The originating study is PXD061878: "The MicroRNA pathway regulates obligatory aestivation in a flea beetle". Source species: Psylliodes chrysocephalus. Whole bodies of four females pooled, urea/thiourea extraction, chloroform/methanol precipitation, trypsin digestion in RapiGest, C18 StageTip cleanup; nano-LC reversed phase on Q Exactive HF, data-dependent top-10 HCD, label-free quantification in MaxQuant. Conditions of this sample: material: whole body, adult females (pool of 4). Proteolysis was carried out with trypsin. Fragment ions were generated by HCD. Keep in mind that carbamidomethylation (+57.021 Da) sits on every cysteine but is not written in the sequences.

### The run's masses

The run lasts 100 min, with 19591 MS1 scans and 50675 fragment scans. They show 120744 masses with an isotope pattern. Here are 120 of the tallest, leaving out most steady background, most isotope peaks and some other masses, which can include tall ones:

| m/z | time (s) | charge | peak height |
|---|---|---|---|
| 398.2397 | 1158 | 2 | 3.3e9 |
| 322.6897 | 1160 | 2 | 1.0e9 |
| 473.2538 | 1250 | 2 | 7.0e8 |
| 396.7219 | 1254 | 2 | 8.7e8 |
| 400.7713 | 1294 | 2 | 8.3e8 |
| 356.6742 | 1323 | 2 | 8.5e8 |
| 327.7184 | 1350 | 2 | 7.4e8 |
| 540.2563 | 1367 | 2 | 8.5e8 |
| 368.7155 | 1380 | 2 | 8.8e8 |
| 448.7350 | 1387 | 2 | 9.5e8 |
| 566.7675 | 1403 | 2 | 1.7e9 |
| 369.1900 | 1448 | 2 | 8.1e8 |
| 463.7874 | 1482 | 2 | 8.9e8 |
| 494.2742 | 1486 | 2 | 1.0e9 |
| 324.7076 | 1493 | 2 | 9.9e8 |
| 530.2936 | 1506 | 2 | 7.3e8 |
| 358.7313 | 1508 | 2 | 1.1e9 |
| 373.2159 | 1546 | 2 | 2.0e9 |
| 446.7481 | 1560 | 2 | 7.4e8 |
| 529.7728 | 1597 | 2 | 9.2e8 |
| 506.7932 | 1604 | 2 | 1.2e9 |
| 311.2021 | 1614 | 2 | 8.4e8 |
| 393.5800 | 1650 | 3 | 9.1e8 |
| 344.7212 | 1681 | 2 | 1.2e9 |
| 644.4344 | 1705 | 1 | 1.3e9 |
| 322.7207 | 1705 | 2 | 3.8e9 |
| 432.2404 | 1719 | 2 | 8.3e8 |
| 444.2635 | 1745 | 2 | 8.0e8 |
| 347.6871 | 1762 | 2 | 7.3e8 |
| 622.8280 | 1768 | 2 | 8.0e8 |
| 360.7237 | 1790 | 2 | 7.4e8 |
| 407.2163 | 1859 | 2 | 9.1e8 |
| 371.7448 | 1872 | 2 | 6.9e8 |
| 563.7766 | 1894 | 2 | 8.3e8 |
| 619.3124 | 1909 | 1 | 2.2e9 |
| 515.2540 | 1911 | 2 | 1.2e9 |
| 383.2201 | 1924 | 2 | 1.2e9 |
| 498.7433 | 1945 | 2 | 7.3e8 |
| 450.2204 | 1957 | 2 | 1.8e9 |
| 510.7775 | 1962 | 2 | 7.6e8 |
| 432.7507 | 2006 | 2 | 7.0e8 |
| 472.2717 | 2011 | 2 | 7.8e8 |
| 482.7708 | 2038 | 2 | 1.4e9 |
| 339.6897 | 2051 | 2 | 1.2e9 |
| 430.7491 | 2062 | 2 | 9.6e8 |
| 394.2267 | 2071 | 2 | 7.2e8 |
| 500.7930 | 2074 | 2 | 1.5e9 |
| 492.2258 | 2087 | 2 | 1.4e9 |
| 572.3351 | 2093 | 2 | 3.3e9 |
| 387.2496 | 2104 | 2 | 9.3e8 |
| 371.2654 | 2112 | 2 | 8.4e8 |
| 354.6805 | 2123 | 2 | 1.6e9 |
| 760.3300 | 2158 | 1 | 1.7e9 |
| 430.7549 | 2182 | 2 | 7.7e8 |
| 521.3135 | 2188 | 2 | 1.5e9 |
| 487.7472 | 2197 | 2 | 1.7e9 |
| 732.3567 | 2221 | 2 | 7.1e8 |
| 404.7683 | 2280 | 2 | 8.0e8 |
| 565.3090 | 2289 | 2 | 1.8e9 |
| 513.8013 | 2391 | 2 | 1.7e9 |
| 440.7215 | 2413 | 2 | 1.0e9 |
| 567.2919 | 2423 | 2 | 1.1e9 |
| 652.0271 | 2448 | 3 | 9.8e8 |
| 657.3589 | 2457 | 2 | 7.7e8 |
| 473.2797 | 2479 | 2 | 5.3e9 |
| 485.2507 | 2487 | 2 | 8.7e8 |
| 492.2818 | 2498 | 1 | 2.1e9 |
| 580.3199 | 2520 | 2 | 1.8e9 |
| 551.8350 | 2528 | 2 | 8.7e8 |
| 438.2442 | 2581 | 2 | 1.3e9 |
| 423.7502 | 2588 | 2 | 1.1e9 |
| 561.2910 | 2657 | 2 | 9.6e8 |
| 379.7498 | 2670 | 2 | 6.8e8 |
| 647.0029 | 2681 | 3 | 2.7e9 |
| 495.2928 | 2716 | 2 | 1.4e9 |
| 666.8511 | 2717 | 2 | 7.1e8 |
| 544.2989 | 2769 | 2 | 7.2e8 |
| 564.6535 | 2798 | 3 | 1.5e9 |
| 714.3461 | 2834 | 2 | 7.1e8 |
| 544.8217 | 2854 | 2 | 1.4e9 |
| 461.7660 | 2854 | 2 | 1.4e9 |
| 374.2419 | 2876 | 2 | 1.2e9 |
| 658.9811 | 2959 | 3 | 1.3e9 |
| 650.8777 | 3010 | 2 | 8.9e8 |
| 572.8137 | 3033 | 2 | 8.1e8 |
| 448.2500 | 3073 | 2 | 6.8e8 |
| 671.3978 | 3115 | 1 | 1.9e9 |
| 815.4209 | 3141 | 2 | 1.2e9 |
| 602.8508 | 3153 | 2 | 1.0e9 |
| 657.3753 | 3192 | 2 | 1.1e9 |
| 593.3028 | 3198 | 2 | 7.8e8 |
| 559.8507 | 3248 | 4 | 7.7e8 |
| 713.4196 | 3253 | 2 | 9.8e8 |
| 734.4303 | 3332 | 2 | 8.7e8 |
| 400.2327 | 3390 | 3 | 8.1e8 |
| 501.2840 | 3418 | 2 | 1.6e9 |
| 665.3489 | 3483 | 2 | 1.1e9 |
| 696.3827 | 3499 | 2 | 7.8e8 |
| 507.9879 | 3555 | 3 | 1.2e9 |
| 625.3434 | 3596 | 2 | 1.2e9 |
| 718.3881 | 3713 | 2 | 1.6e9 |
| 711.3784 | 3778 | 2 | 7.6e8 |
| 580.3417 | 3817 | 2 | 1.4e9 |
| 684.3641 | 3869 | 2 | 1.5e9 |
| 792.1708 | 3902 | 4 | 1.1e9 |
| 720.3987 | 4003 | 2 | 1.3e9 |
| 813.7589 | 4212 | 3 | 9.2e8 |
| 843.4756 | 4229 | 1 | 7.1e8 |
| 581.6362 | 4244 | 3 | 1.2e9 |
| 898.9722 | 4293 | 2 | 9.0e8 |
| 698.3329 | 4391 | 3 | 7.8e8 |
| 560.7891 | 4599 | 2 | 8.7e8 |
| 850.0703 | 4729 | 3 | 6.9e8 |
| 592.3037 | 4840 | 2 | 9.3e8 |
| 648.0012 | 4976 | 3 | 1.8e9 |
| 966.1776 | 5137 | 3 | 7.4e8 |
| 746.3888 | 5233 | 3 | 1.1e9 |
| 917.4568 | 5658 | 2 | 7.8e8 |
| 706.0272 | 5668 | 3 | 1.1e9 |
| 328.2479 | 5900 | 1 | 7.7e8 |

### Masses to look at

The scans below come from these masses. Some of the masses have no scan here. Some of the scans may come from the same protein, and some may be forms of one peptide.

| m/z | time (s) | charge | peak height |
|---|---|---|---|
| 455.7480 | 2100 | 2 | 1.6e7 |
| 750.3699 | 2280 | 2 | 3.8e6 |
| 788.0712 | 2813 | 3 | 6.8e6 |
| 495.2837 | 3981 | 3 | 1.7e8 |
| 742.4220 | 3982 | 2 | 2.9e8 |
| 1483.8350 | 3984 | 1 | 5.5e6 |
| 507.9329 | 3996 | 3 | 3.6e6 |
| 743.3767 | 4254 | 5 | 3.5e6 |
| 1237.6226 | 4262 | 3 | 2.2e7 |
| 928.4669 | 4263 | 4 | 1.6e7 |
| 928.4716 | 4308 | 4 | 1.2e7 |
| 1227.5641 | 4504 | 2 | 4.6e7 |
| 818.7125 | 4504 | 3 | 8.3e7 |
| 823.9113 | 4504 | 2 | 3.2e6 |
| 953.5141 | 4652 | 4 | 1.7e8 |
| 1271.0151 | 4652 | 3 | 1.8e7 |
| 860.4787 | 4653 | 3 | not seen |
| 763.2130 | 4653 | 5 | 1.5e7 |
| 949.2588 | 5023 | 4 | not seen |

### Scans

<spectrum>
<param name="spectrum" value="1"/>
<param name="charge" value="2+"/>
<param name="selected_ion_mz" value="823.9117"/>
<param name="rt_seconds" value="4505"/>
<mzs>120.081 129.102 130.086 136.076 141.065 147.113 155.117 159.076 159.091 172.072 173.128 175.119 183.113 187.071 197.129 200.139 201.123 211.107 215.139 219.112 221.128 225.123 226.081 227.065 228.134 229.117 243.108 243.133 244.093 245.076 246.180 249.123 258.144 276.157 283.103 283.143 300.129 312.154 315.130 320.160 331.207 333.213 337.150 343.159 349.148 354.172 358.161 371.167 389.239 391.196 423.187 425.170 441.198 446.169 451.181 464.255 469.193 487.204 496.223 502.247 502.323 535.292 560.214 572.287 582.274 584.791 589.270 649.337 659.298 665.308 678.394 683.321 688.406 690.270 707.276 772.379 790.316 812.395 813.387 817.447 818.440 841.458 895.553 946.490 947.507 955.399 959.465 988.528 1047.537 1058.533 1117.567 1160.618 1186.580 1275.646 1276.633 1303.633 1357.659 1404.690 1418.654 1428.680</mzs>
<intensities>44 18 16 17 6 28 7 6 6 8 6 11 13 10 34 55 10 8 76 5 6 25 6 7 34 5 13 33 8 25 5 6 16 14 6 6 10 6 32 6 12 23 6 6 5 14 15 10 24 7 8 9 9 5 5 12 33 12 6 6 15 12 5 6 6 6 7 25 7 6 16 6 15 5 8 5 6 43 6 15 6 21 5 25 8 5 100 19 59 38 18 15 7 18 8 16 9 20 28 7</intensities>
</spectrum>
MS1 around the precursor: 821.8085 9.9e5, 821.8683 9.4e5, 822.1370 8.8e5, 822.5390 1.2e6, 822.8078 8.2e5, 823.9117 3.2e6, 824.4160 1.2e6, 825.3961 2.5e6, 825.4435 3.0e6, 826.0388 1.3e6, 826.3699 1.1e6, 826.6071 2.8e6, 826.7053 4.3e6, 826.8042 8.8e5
What each peak is: 147.113 y1; 246.180 y2; 333.213 y3; 464.255 y4; 535.292 y5; 649.337 y6; 812.395 y7; 959.465 y8; 1058.533 y9; 1186.580 y10; 1357.659 y12; 1428.680 y13; 219.112 b2; 589.270 b6; 129.102 y1-18; 130.086 y1-17; 584.791 y10-18^2+; 243.108 int(AGN); 300.129 int(GNQ); 349.148 int(YNA); 371.167 int(AGNQ); 120.081 imm F; 136.076 imm Y
ID: FAAGNQVFYNAMSVK
Confidence in the match: very likely, 90%
Not ruled out: none close

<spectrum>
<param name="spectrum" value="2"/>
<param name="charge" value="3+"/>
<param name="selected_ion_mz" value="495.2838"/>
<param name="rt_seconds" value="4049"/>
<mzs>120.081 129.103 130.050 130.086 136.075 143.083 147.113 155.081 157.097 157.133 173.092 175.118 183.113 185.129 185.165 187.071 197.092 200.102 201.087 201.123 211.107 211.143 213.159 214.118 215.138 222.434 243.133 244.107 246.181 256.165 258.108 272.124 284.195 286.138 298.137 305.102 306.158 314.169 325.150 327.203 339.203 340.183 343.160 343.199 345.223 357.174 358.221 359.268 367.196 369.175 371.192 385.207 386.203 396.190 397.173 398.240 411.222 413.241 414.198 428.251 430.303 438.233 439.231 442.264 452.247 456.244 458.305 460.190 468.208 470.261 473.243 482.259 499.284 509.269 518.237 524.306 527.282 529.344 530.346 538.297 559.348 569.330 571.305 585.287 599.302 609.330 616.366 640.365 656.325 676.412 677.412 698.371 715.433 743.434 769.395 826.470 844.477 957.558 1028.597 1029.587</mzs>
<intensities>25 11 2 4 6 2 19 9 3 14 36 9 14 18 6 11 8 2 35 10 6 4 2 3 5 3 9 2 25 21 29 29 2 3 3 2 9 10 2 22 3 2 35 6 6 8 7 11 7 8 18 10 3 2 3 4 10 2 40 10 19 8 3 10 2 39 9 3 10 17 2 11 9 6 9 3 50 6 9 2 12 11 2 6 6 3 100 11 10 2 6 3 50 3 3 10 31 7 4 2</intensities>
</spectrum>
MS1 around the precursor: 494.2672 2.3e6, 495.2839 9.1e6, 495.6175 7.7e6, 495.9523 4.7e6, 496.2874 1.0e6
What each peak is: 147.113 y1; 246.181 y2; 359.268 y3; 430.303 y4; 559.348 y5; 616.366 y6; 715.433 y7; 358.221 y7^2+; 844.477 y8; 957.558 y9; 1028.597 y10; 201.087 b2; 272.124 b3; 343.160 b4; 456.244 b5; 527.282 b6; 640.365 b7; 129.103 y1-18; 130.086 y1-17; 826.470 y8-18; 325.150 b4-18; 438.233 b5-18; 509.269 b6-18; 173.092 a2; 428.251 a5; 499.284 a6; 143.083 int(AA); 157.097 int(VG); 157.133 int(AI-28); 185.129 int(AI); 185.165 int(LV-28); 187.071 int(GE); 213.159 int(LV); 215.138 int(IE-28); 243.133 int(IE); 256.165 int(AAI); 258.108 int(GEA); 284.195 int(ALV); 286.138 int(EVG); 314.169 int(AIE); 327.203 int(AAIA); 357.174 int(VGEA); 371.192 int(GEAL); 385.207 int(EAAI); 413.241 int(AIEV)
ID: AEAAIAIEVGEALVK
Confidence in the match: near certain, 99%
Not ruled out: none close

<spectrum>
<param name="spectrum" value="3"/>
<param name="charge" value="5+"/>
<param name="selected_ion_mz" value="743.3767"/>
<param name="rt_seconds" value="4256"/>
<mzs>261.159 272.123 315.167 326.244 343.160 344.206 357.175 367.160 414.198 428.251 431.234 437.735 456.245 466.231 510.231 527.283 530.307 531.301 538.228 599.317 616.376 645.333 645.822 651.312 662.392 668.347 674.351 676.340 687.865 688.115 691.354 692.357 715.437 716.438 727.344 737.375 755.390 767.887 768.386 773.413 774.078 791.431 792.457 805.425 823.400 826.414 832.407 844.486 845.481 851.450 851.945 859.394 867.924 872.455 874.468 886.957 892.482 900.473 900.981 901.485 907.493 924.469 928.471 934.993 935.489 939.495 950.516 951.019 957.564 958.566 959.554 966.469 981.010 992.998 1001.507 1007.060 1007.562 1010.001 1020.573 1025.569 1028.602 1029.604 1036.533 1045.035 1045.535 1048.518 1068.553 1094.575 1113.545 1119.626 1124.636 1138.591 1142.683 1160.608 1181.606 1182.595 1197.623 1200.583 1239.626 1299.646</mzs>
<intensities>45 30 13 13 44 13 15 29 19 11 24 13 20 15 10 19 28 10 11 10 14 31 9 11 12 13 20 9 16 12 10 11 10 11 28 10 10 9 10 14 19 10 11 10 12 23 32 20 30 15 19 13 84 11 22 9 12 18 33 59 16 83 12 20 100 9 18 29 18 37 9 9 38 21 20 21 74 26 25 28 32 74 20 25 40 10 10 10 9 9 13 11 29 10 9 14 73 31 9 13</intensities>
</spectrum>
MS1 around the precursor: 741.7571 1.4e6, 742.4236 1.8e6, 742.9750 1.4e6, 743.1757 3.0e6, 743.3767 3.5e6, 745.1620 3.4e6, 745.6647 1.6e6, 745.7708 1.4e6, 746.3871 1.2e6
What each peak is: 431.234 y4; 530.307 y5; 645.333 y6; 872.455 y8; 1001.507 y9; 1197.623 y11; 599.317 y11^2+; 767.887 y14^2+; 832.407 y15^2+; 867.924 y16^2+; 924.469 y17^2+; 981.010 y18^2+; 1045.035 y19^2+; 1094.575 y20^2+; 1181.606 y22^2+; 826.414 y23^3+; 261.159 b2; 692.357 b7; 791.431 b8; 892.482 b9; 823.400 y15-18^2+; 1036.533 y19-17^2+; 674.351 b7-18; 773.413 b8-18; 874.468 b9-18; 928.471 p^4+; 315.167 int(SVQ); 343.160 int(IND); 357.175 int(ENL); 428.251 int(VTIN); 456.245 int(VENL); 768.386 y14^2+ isotope; 1045.535 y19^2+ isotope
ID: IFVSSGTVTINDDSSVQILAEEAHPVENLDVNAAR via the M+2 peak
Confidence in the match: very likely, 95%
Not ruled out: IFVSSGTVTIN(deam)DDSSVQILAEEAHPVENLDVNAAR via the M+1 peak - long shot, 5%
The extra dalton could be deamidation or an isotope peak.

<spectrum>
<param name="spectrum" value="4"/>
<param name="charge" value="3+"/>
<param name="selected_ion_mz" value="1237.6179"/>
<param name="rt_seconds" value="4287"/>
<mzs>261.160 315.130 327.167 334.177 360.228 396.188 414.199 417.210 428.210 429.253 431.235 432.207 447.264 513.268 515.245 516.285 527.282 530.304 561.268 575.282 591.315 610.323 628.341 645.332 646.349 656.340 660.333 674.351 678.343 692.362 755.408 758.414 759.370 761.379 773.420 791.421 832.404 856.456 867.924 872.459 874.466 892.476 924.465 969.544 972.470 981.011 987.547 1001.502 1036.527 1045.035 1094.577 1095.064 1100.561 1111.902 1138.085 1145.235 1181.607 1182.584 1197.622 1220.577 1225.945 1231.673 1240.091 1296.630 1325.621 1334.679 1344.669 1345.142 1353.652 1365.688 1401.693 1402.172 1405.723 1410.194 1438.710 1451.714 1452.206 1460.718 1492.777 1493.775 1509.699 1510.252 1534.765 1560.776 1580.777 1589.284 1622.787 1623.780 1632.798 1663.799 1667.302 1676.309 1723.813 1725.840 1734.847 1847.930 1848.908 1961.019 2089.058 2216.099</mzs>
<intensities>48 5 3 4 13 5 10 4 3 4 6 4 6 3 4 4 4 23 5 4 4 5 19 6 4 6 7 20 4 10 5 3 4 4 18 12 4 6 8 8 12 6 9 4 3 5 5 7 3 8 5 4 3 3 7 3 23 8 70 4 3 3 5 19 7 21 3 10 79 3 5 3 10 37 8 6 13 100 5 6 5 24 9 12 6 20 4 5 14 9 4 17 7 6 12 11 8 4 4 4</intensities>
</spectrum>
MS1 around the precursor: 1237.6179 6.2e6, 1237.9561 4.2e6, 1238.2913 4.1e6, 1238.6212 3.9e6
What each peak is: 431.235 y4; 530.304 y5; 645.332 y6; 758.414 y7; 872.459 y8; 1001.502 y9; 1100.561 y10; 1197.622 y11; 1334.679 y12; 1405.723 y13; 1534.765 y14; 1663.799 y15; 832.404 y15^2+; 1734.847 y16; 867.924 y16^2+; 1847.930 y17; 924.465 y17^2+; 1961.019 y18; 981.011 y18^2+; 2089.058 y19; 1045.035 y19^2+; 1094.577 y20^2+; 1138.085 y21^2+; 1181.607 y22^2+; 1296.630 y24^2+; 1353.652 y25^2+; 1410.194 y26^2+; 1460.718 y27^2+; 1510.252 y28^2+; 1560.776 y29^2+; 1589.284 y30^2+; 1632.798 y31^2+; 1676.309 y32^2+; 1725.840 y33^2+; 261.160 b2; 360.228 b3; 447.264 b4; 591.315 b6; 692.362 b7; 791.421 b8; 892.476 b9; 1622.787 b16; 759.370 y14-17^2+; 1036.527 y19-17^2+; 1345.142 y25-17^2+; 1401.693 y26-17^2+; 1451.714 y27-18^2+; 1452.206 y27-17^2+; 1580.777 y30-17^2+; 1623.780 y31-18^2+; 1667.302 y32-18^2+; 429.253 b4-18; 516.285 b5-18; 674.351 b7-18; 773.420 b8-18; 874.466 b9-18; 987.547 b10-18; 334.177 int(FVS)
ID: IFVSSGTVTINDDSSVQILAEEAHPVENLDVNAAR
Confidence in the match: near certain, 99%
Not ruled out: none close

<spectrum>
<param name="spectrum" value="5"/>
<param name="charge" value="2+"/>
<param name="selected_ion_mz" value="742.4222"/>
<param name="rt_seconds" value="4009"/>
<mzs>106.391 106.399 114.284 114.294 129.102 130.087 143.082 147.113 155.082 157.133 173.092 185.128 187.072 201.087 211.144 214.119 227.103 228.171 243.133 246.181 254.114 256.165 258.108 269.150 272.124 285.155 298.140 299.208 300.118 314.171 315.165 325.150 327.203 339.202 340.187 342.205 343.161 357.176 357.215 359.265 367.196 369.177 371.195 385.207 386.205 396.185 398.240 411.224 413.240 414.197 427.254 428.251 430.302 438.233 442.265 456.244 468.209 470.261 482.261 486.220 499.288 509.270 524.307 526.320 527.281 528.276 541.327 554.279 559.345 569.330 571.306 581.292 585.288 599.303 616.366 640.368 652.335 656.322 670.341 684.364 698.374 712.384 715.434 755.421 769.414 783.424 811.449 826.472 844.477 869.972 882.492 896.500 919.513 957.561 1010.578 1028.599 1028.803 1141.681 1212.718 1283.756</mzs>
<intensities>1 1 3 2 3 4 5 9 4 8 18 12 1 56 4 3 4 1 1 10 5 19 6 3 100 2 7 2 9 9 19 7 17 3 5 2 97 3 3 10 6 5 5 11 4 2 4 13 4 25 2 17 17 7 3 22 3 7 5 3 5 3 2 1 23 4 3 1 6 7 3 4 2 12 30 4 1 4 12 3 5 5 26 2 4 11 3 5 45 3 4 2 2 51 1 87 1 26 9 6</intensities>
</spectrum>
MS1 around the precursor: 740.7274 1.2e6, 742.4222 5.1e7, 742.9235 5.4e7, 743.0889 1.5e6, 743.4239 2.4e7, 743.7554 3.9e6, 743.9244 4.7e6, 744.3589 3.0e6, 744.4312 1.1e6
Same neutral mass as scan 2, in a different charge state. Shared peaks include scan 2's y3, y4, y5, y6, y7, y8, y9 and y10.
What each peak is: 147.113 y1; 246.181 y2; 359.265 y3; 430.302 y4; 559.345 y5; 616.366 y6; 715.434 y7; 844.477 y8; 957.561 y9; 1028.599 y10; 1141.681 y11; 1212.718 y12; 1283.756 y13; 201.087 b2; 272.124 b3; 343.161 b4; 456.244 b5; 527.281 b6; 640.368 b7; 769.414 b8; 129.102 y1-18; 130.087 y1-17; 228.171 y2-18; 826.472 y8-18; 1010.578 y10-18; 254.114 b3-18; 325.150 b4-18; 438.233 b5-18; 509.270 b6-18; 173.092 a2; 315.165 a4; 428.251 a5; 499.288 a6; 143.082 int(AA); 157.133 int(AI-28); 185.128 int(AI); 187.072 int(GE); 243.133 int(IE); 256.165 int(AAI); 258.108 int(GEA); 314.171 int(AIE); 327.203 int(AAIA); 357.176 int(VGEA); 371.195 int(GEAL); 385.207 int(EAAI); 413.240 int(AIEV); 427.254 int(IAIE)
ID: AEAAIAIEVGEALVK
Confidence in the match: near certain, 99%
Not ruled out: none close

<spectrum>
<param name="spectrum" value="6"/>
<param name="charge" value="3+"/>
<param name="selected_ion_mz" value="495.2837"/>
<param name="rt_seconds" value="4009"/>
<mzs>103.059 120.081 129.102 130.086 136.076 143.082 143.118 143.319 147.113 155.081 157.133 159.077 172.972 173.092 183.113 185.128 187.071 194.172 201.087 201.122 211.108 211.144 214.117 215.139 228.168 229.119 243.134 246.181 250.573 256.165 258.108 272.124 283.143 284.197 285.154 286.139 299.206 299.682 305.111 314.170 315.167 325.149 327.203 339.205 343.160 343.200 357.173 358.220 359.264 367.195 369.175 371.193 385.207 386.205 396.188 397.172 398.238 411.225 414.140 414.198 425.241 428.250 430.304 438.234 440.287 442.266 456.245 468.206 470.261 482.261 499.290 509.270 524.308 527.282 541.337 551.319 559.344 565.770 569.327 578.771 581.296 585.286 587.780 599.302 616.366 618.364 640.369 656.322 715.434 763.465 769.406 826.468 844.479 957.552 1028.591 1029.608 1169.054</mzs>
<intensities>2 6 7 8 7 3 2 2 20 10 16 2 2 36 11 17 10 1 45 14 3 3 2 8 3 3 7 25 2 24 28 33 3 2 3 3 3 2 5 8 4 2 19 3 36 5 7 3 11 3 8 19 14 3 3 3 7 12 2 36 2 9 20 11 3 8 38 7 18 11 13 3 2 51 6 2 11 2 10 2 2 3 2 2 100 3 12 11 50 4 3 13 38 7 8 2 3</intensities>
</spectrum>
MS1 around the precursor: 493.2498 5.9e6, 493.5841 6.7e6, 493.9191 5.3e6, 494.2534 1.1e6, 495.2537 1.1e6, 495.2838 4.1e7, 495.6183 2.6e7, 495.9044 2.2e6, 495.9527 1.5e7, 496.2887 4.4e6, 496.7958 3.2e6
The same precursor as scan 2. Recurring here: scan 2's y4, y5, y6, y7, y7^2+, y8, y9 and y10.
What each peak is: 147.113 y1; 246.181 y2; 359.264 y3; 430.304 y4; 559.344 y5; 616.366 y6; 715.434 y7; 358.220 y7^2+; 844.479 y8; 957.552 y9; 1028.591 y10; 201.087 b2; 272.124 b3; 343.160 b4; 456.245 b5; 527.282 b6; 640.369 b7; 769.406 b8; 129.102 y1-18; 130.086 y1-17; 228.168 y2-18; 541.337 y5-18; 299.682 y6-18^2+; 826.468 y8-18; 325.149 b4-18; 438.234 b5-18; 509.270 b6-18; 173.092 a2; 315.167 a4; 428.250 a5; 499.290 a6; 143.082 int(AA); 157.133 int(AI-28); 159.077 int(GE-28); 185.128 int(AI); 187.071 int(GE); 201.122 int(EV-28); 211.108 int(EV-18); 215.139 int(IE-28); 229.119 int(EV); 243.134 int(IE); 256.165 int(AAI); 258.108 int(GEA); 284.197 int(ALV); 286.139 int(EVG); 314.170 int(AIE); 327.203 int(AAIA); 371.193 int(GEAL); 385.207 int(EAAI)
ID: AEAAIAIEVGEALVK
Confidence in the match: near certain, 99%
Not ruled out: none close

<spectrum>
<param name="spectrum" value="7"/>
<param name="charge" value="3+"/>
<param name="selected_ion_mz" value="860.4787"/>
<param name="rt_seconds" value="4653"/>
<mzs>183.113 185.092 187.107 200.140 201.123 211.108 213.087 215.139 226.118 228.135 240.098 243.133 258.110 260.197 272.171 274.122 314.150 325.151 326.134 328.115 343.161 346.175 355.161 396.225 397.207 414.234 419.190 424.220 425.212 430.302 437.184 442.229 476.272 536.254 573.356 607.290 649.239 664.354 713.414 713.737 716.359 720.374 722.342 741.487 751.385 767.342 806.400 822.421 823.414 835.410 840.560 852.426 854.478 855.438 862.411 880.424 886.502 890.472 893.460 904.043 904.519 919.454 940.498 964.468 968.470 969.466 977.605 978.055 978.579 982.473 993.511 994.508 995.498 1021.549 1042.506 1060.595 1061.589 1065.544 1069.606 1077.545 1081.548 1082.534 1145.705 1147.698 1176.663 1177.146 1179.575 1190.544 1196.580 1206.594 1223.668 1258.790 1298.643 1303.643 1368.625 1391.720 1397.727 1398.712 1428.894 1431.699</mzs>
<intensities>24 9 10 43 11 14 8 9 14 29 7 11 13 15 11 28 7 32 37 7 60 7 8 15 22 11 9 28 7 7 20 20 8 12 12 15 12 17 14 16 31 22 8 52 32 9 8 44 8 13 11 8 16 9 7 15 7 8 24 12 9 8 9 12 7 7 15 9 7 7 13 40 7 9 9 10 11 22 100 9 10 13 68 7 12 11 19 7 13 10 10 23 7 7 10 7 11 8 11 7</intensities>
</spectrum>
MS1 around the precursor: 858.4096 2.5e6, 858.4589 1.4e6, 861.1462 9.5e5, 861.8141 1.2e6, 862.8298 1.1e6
What each peak is: 260.197 y2; 430.302 y4; 741.487 y7; 840.560 y8; 1145.705 y11; 573.356 y11^2+; 1258.790 y12; 1428.894 y14; 1069.606 y21^2+; 1176.663 y23^2+; 228.135 b2; 343.161 b3; 442.229 b4; 1060.595 y21-18^2+; 211.108 b2-17; 325.151 b3-18; 326.134 b3-17; 424.220 b4-18; 1190.544 b12-18; 1303.643 b13-18; 200.140 a2; 414.234 a4; 854.478 p-18^3+; 185.092 int(PS); 215.139 int(TL); 419.190 int(PSFS)
ID: QVDVPSFSGSFGILPAHVPTLAVLK
Confidence in the match: near certain, 99%
Not ruled out: none close

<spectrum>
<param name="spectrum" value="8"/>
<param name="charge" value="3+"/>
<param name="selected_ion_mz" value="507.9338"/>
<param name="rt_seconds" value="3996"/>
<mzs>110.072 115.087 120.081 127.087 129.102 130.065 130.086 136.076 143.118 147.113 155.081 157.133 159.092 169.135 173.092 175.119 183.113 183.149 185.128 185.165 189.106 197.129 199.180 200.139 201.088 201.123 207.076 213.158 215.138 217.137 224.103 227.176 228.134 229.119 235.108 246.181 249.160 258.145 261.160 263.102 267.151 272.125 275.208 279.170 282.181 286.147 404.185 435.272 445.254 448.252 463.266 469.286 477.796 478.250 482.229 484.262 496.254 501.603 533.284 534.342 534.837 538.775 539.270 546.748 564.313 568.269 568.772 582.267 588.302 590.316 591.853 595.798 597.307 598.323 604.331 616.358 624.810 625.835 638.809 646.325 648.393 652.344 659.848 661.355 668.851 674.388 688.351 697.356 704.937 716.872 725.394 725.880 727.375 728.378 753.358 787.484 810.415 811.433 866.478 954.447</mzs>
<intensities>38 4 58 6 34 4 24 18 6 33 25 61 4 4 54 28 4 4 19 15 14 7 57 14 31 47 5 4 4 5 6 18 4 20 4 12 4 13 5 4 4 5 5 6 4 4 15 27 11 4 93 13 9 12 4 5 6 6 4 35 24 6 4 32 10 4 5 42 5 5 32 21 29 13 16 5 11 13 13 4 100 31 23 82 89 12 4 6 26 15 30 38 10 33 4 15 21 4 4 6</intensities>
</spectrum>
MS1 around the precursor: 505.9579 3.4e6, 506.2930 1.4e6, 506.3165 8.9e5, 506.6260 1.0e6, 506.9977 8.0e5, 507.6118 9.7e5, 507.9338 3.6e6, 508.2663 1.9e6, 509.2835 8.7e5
Against scan 5, this peptide measures about 37.95 Da heavier. Shared peaks include scan 5's b2, b3, y1, y2 and y6.
What each peak is: 147.113 y1; 246.181 y2; 616.358 y6; 590.316 y11^2+; 625.835 y12^2+; 661.355 y13^2+; 725.880 y14^2+; 201.088 b2; 272.125 b3; 129.102 y1-18; 130.086 y1-17; 652.344 y13-18^2+; 716.872 y14-18^2+; 173.092 a2
ID: AEAAIAIEVGEALVK with a calcium ion in place of two protons (+37.947 Da); the site is not settled
Confidence in the match: very likely, 90%
Not ruled out: none close

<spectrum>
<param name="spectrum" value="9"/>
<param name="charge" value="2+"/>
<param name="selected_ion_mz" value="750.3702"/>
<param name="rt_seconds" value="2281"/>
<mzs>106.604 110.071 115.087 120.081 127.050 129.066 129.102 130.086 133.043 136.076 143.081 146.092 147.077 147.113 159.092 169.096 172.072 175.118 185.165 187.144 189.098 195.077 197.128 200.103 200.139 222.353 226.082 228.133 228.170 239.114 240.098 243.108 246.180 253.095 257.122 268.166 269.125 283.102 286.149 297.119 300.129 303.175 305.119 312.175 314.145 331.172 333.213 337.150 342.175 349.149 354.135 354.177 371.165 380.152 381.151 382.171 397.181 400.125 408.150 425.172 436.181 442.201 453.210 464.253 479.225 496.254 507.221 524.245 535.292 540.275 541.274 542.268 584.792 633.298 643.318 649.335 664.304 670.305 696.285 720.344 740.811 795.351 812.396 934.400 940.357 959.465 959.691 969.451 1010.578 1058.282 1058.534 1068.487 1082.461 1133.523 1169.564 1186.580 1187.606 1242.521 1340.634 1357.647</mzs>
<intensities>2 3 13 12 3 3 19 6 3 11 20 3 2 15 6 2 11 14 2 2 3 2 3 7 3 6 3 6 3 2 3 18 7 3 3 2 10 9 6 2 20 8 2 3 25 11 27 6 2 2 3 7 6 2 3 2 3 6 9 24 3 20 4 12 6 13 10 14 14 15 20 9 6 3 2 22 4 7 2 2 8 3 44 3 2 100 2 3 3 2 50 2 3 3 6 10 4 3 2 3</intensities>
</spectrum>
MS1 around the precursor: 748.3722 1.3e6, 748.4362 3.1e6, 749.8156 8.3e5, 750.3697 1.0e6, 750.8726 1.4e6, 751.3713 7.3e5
Relative to scan 1, the neutral mass is about 147.08 Da lighter. Recurring here: scan 1's y4, y5, y6, y7, y8, y9, y10 and y12.
What each peak is: 147.113 y1; 246.180 y2; 333.213 y3; 464.253 y4; 535.292 y5; 649.335 y6; 812.396 y7; 959.465 y8; 1058.534 y9; 1186.580 y10; 1357.647 y12; 143.081 b2; 200.103 b3; 314.145 b4; 442.201 b5; 541.274 b6; 129.102 y1-18; 130.086 y1-17; 228.170 y2-18; 1169.564 y10-17; 584.792 y10-18^2+; 1340.634 y12-17; 297.119 b4-17; 425.172 b5-17; 524.245 b6-17; 115.087 a2; 286.149 a4; 129.066 int(AG); 172.072 int(GN); 200.139 int(QV-28); 228.133 int(QV); 243.108 int(NQ); 300.129 int(GNQ); 342.175 int(NQV); 349.149 int(YNA); 371.165 int(AGNQ); 120.081 imm F; 136.076 imm Y
ID: AAGNQVFYNAMSVK
Confidence in the match: near certain, 99%
Not ruled out: none close

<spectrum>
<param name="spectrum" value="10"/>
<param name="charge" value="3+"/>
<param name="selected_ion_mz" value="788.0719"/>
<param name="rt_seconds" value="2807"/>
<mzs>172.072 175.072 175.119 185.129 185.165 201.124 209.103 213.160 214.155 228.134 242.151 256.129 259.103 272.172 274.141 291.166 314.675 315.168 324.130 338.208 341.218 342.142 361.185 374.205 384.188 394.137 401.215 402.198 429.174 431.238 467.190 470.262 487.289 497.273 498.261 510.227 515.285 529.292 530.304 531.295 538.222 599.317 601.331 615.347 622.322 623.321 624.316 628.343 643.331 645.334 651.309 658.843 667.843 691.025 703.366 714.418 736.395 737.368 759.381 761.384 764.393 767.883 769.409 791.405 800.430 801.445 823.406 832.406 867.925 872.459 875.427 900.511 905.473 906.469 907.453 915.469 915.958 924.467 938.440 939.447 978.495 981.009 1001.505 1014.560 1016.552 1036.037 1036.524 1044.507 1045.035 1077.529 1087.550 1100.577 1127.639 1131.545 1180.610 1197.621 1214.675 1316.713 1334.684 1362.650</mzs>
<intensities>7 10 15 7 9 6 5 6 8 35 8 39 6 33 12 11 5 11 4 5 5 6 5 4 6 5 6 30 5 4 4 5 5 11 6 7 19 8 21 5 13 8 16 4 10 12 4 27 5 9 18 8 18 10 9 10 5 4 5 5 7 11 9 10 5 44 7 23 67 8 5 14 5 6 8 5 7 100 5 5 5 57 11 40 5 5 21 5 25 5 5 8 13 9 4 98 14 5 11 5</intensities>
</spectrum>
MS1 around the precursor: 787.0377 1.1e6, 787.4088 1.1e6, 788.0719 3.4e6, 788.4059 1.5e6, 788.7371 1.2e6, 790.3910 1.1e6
Compared with scan 4, the neutral mass is about 1348.64 Da lighter. The peaks in common include scan 4's y10, y11, y12, y15^2+, y16^2+, y17^2+, y18^2+ and y19^2+. Moved by the same mass: that scan's b16 to 274.141 (b3 here).
What each peak is: 175.119 y1; 431.238 y4; 530.304 y5; 645.334 y6; 872.459 y8; 1001.505 y9; 1100.577 y10; 1197.621 y11; 599.317 y11^2+; 1334.684 y12; 667.843 y12^2+; 703.366 y13^2+; 767.883 y14^2+; 832.406 y15^2+; 867.925 y16^2+; 924.467 y17^2+; 981.009 y18^2+; 1045.035 y19^2+; 175.072 b2; 274.141 b3; 402.198 b4; 515.285 b5; 1180.610 y11-17; 658.843 y12-18^2+; 759.381 y14-17^2+; 823.406 y15-18^2+; 915.469 y17-18^2+; 915.958 y17-17^2+; 1036.037 y19-18^2+; 1036.524 y19-17^2+; 256.129 b3-18; 384.188 b4-18; 497.273 b5-18; 498.261 b5-17; 737.368 b14-17^2+; 374.205 a4; 487.289 a5; 185.129 int(LA); 209.103 int(AH); 214.155 int(QI-28); 228.134 int(VQ); 242.151 int(QI); 315.168 int(SVQ); 341.218 int(VQI); 467.190 int(EEAH)
ID: SSVQILAEEAHPVENLDVNAAR
Confidence in the match: near certain, 99%
Not ruled out: none close

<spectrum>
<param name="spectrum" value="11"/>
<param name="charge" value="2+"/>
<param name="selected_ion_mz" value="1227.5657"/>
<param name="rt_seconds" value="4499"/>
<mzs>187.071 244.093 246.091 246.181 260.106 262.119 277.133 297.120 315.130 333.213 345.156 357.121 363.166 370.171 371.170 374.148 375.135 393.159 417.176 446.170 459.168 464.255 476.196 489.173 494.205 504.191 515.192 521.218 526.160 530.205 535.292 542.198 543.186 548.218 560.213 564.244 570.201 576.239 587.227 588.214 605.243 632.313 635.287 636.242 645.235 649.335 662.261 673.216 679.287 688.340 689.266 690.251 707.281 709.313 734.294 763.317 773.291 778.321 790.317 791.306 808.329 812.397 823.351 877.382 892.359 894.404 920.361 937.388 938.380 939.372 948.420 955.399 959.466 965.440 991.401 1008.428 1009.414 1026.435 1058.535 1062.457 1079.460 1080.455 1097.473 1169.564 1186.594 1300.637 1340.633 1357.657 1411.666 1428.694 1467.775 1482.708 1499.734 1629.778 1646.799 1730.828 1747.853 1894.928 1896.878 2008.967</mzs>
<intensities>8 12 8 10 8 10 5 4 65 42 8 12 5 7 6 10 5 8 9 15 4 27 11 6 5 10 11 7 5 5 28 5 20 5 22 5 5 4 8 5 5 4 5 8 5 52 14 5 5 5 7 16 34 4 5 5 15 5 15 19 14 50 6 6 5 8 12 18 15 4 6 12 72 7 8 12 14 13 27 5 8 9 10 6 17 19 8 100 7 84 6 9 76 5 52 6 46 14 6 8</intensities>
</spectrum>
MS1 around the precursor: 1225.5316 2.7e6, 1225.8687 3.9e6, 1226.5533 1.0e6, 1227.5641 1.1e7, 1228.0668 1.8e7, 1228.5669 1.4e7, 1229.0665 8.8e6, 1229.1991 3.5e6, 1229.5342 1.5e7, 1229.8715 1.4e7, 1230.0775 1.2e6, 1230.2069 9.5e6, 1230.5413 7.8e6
Relative to scan 1, this peptide measures about 807.31 Da heavier. The two peak together, so the shorter may have broken off the longer in the ion source. Shared peaks include that scan's y5, y6, y7, y8, y9, y10, y12 and y13. Moved by the same mass: scan 1's b2 to 1026.435 (b9 here).
What each peak is: 246.181 y2; 333.213 y3; 464.255 y4; 535.292 y5; 649.335 y6; 812.397 y7; 959.466 y8; 1058.535 y9; 1186.594 y10; 1300.637 y11; 1357.657 y12; 1428.694 y13; 1499.734 y14; 1646.799 y15; 1747.853 y16; 1894.928 y17; 2008.967 y18; 187.071 b2; 315.130 b3; 446.170 b4; 560.213 b5; 707.281 b6; 808.329 b7; 955.399 b8; 1026.435 b9; 1097.473 b10; 632.313 y6-17; 1169.564 y10-17; 1340.633 y12-17; 1411.666 y13-17; 1482.708 y14-17; 1629.778 y15-17; 1730.828 y16-17; 297.120 b3-18; 542.198 b5-18; 543.186 b5-17; 689.266 b6-18; 690.251 b6-17; 790.317 b7-18; 791.306 b7-17; 937.388 b8-18; 938.380 b8-17; 1008.428 b9-18; 1009.414 b9-17; 1079.460 b10-18; 1080.455 b10-17; 679.287 a6; 244.093 int(DQ); 246.091 int(MN); 260.106 int(QM); 262.119 int(NF); 345.156 int(NFT-18); 363.166 int(NFT); 371.170 int(AGNQ); 374.148 int(QMN); 375.135 int(DQM); 393.159 int(MNF); 489.173 int(DQMN); 494.205 int(MNFT); 521.218 int(QMNF)
ID: ADQMNFTFAAGNQVFYNAMSVK
Confidence in the match: near certain, 99%
Not ruled out: none close

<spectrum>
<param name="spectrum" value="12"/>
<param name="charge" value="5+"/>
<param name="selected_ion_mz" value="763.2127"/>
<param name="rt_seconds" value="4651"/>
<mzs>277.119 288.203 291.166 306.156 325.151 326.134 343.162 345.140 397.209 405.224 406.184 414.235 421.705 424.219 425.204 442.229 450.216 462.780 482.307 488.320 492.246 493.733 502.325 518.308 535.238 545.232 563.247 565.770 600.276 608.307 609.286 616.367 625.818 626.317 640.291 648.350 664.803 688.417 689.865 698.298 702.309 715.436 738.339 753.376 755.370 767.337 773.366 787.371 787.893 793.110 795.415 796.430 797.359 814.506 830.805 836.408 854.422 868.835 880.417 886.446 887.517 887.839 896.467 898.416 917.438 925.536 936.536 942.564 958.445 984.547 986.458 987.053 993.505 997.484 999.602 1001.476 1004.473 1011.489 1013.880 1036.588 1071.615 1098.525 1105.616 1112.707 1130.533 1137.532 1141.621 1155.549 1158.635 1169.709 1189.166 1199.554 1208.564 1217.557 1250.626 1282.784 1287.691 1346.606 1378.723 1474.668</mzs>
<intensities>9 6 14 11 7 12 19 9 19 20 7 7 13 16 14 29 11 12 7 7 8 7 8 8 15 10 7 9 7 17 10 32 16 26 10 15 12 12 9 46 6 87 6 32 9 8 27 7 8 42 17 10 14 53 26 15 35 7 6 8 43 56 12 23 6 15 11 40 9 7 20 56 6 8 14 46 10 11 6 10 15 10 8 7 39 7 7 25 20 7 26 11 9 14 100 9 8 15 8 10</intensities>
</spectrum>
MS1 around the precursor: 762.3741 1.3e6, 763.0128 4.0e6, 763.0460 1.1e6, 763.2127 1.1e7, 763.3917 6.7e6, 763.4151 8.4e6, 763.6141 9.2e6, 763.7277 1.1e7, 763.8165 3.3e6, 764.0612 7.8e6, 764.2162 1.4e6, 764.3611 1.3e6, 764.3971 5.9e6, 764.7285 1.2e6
What each peak is: 291.166 y3; 535.238 y5; 698.298 y6; 898.416 y8; 997.484 y9; 1250.626 y12; 625.818 y12^2+; 1378.723 y13; 689.865 y13^2+; 987.053 y19^2+; 1036.588 y20^2+; 1189.166 y23^2+; 793.110 y23^3+; 830.805 y24^3+; 936.536 y27^3+; 984.547 y29^3+; 343.162 b3; 442.229 b4; 626.317 b6; 917.438 b9; 1004.473 b10; 1208.564 b12; 325.151 b3-18; 326.134 b3-17; 424.219 b4-18; 425.204 b4-17; 608.307 b6-18; 609.286 b6-17; 755.370 b7-18; 986.458 b10-18; 414.235 a4; 306.156 int(PAH); 405.224 int(PAHV); 563.247 int(PSFSGS)
ID: QVDVPSFSGSFGILPAHVPTLAVLKPGVVTVYEDSGK via the M+1 peak
Confidence in the match: near certain, 99%
Not ruled out: none close

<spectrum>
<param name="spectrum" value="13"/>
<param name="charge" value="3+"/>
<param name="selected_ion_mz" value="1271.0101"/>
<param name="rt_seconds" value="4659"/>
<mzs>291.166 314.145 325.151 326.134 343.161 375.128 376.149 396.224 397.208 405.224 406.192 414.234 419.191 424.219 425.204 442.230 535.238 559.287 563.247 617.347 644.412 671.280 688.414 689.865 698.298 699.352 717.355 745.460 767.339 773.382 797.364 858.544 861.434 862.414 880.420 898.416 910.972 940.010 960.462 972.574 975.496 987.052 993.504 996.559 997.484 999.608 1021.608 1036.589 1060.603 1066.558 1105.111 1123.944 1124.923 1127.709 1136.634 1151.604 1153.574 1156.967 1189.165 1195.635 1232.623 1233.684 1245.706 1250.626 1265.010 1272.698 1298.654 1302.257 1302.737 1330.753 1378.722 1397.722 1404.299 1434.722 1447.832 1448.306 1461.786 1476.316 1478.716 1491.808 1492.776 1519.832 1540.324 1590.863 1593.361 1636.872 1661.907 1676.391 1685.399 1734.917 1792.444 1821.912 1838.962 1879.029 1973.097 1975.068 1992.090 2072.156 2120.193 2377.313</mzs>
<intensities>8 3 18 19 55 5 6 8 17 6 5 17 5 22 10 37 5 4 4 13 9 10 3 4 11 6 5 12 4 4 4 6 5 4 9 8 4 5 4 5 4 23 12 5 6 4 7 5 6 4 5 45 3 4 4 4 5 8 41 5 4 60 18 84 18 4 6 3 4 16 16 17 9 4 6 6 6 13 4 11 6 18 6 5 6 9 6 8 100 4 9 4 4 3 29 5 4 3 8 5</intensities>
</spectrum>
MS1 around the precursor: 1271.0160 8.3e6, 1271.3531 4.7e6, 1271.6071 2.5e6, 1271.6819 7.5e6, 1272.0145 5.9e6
Against scan 7, this peptide measures about 1231.59 Da heavier. The peaks in common include scan 7's b3 and b4. Shifted by that mass: that scan's y2 to 1491.808 (y14 here), y4 to 1661.907 (y16 here), y7 to 1973.097 (y19 here), y8 to 2072.156 (y20 here), y11 to 2377.313 (y23 here).
What each peak is: 291.166 y3; 406.192 y4; 535.238 y5; 698.298 y6; 797.364 y7; 898.416 y8; 997.484 y9; 1153.574 y11; 1250.626 y12; 1378.722 y13; 689.865 y13^2+; 1491.808 y14; 1590.863 y15; 1661.907 y16; 1973.097 y19; 987.052 y19^2+; 2072.156 y20; 1036.589 y20^2+; 1105.111 y21^2+; 2377.313 y23; 1189.165 y23^2+; 1245.706 y24^2+; 1302.257 y25^2+; 1330.753 y26^2+; 1404.299 y27^2+; 1476.316 y29^2+; 1519.832 y30^2+; 1593.361 y31^2+; 1636.872 y32^2+; 1685.399 y33^2+; 1734.917 y34^2+; 1156.967 y34^3+; 1792.444 y35^2+; 343.161 b3; 442.230 b4; 773.382 b7; 1434.722 b14; 1838.962 b18; 1232.623 y12-18; 1676.391 y33-18^2+; 325.151 b3-18; 326.134 b3-17; 424.219 b4-18; 425.204 b4-17; 861.434 b17-18^2+; 1821.912 b18-17; 910.972 b18-18^2+; 1066.558 b21-18^2+; 1151.604 b23-18^2+; 1272.698 b25-17^2+; 1448.306 b29-18^2+; 414.234 a4; 1265.010 p-18^3+; 405.224 int(PAHV); 419.191 int(PSFS); 563.247 int(PSFSGS)
ID: QVDVPSFSGSFGILPAHVPTLAVLKPGVVTVYEDSGK
Confidence in the match: near certain, 99%
Not ruled out: none close

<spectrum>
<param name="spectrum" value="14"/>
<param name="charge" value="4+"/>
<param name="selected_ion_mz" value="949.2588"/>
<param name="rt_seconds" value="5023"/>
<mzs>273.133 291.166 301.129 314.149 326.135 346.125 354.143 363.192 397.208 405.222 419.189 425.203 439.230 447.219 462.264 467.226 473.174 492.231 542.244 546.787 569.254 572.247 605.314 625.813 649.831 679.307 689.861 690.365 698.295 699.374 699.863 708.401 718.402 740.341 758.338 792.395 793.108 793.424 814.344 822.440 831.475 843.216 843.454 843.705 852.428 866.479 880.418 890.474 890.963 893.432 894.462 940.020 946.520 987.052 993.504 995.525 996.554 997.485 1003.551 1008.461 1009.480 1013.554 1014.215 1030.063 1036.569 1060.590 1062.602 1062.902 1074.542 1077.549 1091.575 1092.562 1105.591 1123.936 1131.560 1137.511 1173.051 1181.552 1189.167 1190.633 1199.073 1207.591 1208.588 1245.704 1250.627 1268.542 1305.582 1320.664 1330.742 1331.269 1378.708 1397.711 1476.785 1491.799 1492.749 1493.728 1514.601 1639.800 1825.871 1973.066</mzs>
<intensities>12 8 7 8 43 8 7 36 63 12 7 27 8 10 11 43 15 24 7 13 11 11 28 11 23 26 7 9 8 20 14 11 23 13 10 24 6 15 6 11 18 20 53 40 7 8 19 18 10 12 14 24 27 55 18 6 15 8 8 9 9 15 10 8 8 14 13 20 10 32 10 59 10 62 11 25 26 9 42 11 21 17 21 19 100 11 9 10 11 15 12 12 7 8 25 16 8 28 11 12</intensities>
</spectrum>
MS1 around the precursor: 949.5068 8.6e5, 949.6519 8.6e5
Compared with scan 13, this peptide measures about 17.00 Da lighter. Shared peaks include scan 13's y13^2+, y14, y19, y19^2+, y20^2+, y23^2+, y24^2+ and y26^2+.
What each peak is: 291.166 y3; 698.295 y6; 997.485 y9; 1250.627 y12; 625.813 y12^2+; 1378.708 y13; 689.861 y13^2+; 1491.799 y14; 831.475 y16^2+; 1973.066 y19; 987.052 y19^2+; 1036.569 y20^2+; 1189.167 y23^2+; 793.108 y23^3+; 1245.704 y24^2+; 1330.742 y26^2+; 1013.554 y30^3+; 1091.575 y32^3+; 1123.936 y33^3+; 326.135 b3; 425.203 b4; 880.418 y8-18; 822.440 y16-18^2+; 397.208 a4; 405.222 int(PAHV); 419.189 int(PSFS); 690.365 y13^2+ isotope
ID: (pyro)-QVDVPSFSGSFGILPAHVPTLAVLKPGVVTVYEDSGK
Confidence in the match: very likely, 90%
Not ruled out: none close

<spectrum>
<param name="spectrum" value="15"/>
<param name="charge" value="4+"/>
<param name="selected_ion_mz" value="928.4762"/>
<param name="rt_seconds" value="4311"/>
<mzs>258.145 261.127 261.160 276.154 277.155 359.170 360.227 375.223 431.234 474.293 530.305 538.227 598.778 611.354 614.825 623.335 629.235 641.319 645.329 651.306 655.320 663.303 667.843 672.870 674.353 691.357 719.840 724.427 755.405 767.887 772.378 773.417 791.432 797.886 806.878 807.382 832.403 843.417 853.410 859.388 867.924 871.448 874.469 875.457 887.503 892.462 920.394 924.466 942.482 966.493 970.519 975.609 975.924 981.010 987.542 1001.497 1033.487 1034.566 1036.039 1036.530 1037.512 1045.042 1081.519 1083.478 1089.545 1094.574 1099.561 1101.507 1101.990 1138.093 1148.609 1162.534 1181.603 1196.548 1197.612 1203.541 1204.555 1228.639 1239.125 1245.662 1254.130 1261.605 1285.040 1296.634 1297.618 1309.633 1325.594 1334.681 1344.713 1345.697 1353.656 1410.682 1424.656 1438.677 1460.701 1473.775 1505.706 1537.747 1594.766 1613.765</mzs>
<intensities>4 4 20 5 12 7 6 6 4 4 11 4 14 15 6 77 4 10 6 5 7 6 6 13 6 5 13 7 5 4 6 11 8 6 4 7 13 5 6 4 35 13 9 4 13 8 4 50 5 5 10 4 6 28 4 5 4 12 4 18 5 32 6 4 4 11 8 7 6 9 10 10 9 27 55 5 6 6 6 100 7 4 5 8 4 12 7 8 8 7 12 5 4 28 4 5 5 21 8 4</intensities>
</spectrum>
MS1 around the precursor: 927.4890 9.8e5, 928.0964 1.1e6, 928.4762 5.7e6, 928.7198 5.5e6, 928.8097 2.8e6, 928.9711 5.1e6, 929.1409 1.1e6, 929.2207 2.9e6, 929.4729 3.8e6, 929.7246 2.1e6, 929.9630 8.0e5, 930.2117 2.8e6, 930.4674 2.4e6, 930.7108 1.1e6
The same neutral mass as scan 4, in a different charge state and at about the same time. The peaks in common include that scan's y18^2+, y19^2+, y20^2+, y21^2+, y22^2+, y24^2+, y25^2+ and y27^2+.
What each peak is: 431.234 y4; 530.305 y5; 645.329 y6; 1001.497 y9; 1197.612 y11; 1334.681 y12; 667.843 y12^2+; 767.887 y14^2+; 832.403 y15^2+; 867.924 y16^2+; 924.466 y17^2+; 981.010 y18^2+; 1045.042 y19^2+; 1094.574 y20^2+; 1138.093 y21^2+; 1181.603 y22^2+; 1239.125 y23^2+; 1296.634 y24^2+; 1353.656 y25^2+; 1460.701 y27^2+; 261.160 b2; 360.227 b3; 791.432 b8; 892.462 b9; 1036.039 y19-18^2+; 1036.530 y19-17^2+; 674.353 b7-18; 773.417 b8-18; 874.469 b9-18; 987.542 b10-18; 1505.706 b15-18; 1297.618 b25-17^2+; 258.145 int(GTV)
ID: IFVSSGTVTINDDSSVQILAEEAHPVENLDVNAAR
Confidence in the match: very likely, 90%
Not ruled out: none close

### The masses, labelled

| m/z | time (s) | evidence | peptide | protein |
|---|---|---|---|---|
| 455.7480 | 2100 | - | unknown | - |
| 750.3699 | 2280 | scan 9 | AAGNQVFYNAMSVK | ATP synthase F(1) complex subunit delta, mitochondrial (A0A9P0CQA7) |
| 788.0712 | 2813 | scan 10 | SSVQILAEEAHPVENLDVNAAR | ATP synthase F(1) complex subunit delta, mitochondrial (A0A9P0CQA7) |
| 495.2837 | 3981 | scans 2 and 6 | AEAAIAIEVGEALVK | ATP synthase F(1) complex subunit delta, mitochondrial (A0A9P0CQA7) |
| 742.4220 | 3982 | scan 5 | AEAAIAIEVGEALVK | ATP synthase F(1) complex subunit delta, mitochondrial (A0A9P0CQA7) |
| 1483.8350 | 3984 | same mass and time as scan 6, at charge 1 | AEAAIAIEVGEALVK | ATP synthase F(1) complex subunit delta, mitochondrial (A0A9P0CQA7) |
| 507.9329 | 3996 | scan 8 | AEAAIAIEVGEALVK with a calcium ion in place of two protons (+37.947 Da); the site is not settled | ATP synthase F(1) complex subunit delta, mitochondrial (A0A9P0CQA7) |
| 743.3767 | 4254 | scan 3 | IFVSSGTVTINDDSSVQILAEEAHPVENLDVNAAR via the M+2 peak | ATP synthase F(1) complex subunit delta, mitochondrial (A0A9P0CQA7) |
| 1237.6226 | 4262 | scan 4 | IFVSSGTVTINDDSSVQILAEEAHPVENLDVNAAR | ATP synthase F(1) complex subunit delta, mitochondrial (A0A9P0CQA7) |
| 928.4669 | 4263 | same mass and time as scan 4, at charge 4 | IFVSSGTVTINDDSSVQILAEEAHPVENLDVNAAR | ATP synthase F(1) complex subunit delta, mitochondrial (A0A9P0CQA7) |
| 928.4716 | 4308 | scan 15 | IFVSSGTVTINDDSSVQILAEEAHPVENLDVNAAR | ATP synthase F(1) complex subunit delta, mitochondrial (A0A9P0CQA7) |
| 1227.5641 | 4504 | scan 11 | ADQMNFTFAAGNQVFYNAMSVK | ATP synthase F(1) complex subunit delta, mitochondrial (A0A9P0CQA7) |
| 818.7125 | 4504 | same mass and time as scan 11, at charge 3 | ADQMNFTFAAGNQVFYNAMSVK | ATP synthase F(1) complex subunit delta, mitochondrial (A0A9P0CQA7) |
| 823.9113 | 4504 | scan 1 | FAAGNQVFYNAMSVK | ATP synthase F(1) complex subunit delta, mitochondrial (A0A9P0CQA7) |
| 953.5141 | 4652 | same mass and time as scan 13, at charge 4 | QVDVPSFSGSFGILPAHVPTLAVLKPGVVTVYEDSGK | ATP synthase F(1) complex subunit delta, mitochondrial (A0A9P0CQA7) |
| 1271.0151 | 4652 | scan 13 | QVDVPSFSGSFGILPAHVPTLAVLKPGVVTVYEDSGK | ATP synthase F(1) complex subunit delta, mitochondrial (A0A9P0CQA7) |
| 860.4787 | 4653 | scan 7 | QVDVPSFSGSFGILPAHVPTLAVLK | ATP synthase F(1) complex subunit delta, mitochondrial (A0A9P0CQA7) |
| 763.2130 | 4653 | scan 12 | QVDVPSFSGSFGILPAHVPTLAVLKPGVVTVYEDSGK via the M+1 peak | ATP synthase F(1) complex subunit delta, mitochondrial (A0A9P0CQA7) |
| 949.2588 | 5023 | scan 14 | (pyro)-QVDVPSFSGSFGILPAHVPTLAVLKPGVVTVYEDSGK | ATP synthase F(1) complex subunit delta, mitochondrial (A0A9P0CQA7) |

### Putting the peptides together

- Scans 1, 2, 3, 4, 5, 6, 7, 8, 9, 10, 11, 12, 13, 14 and 15: 8 peptides of ATP synthase F(1) complex subunit delta, mitochondrial (PSYICH_LOCUS3320, A0A9P0CQA7). These scans cover residues 25-83, 87-121 and 141-155 of its 158 residues.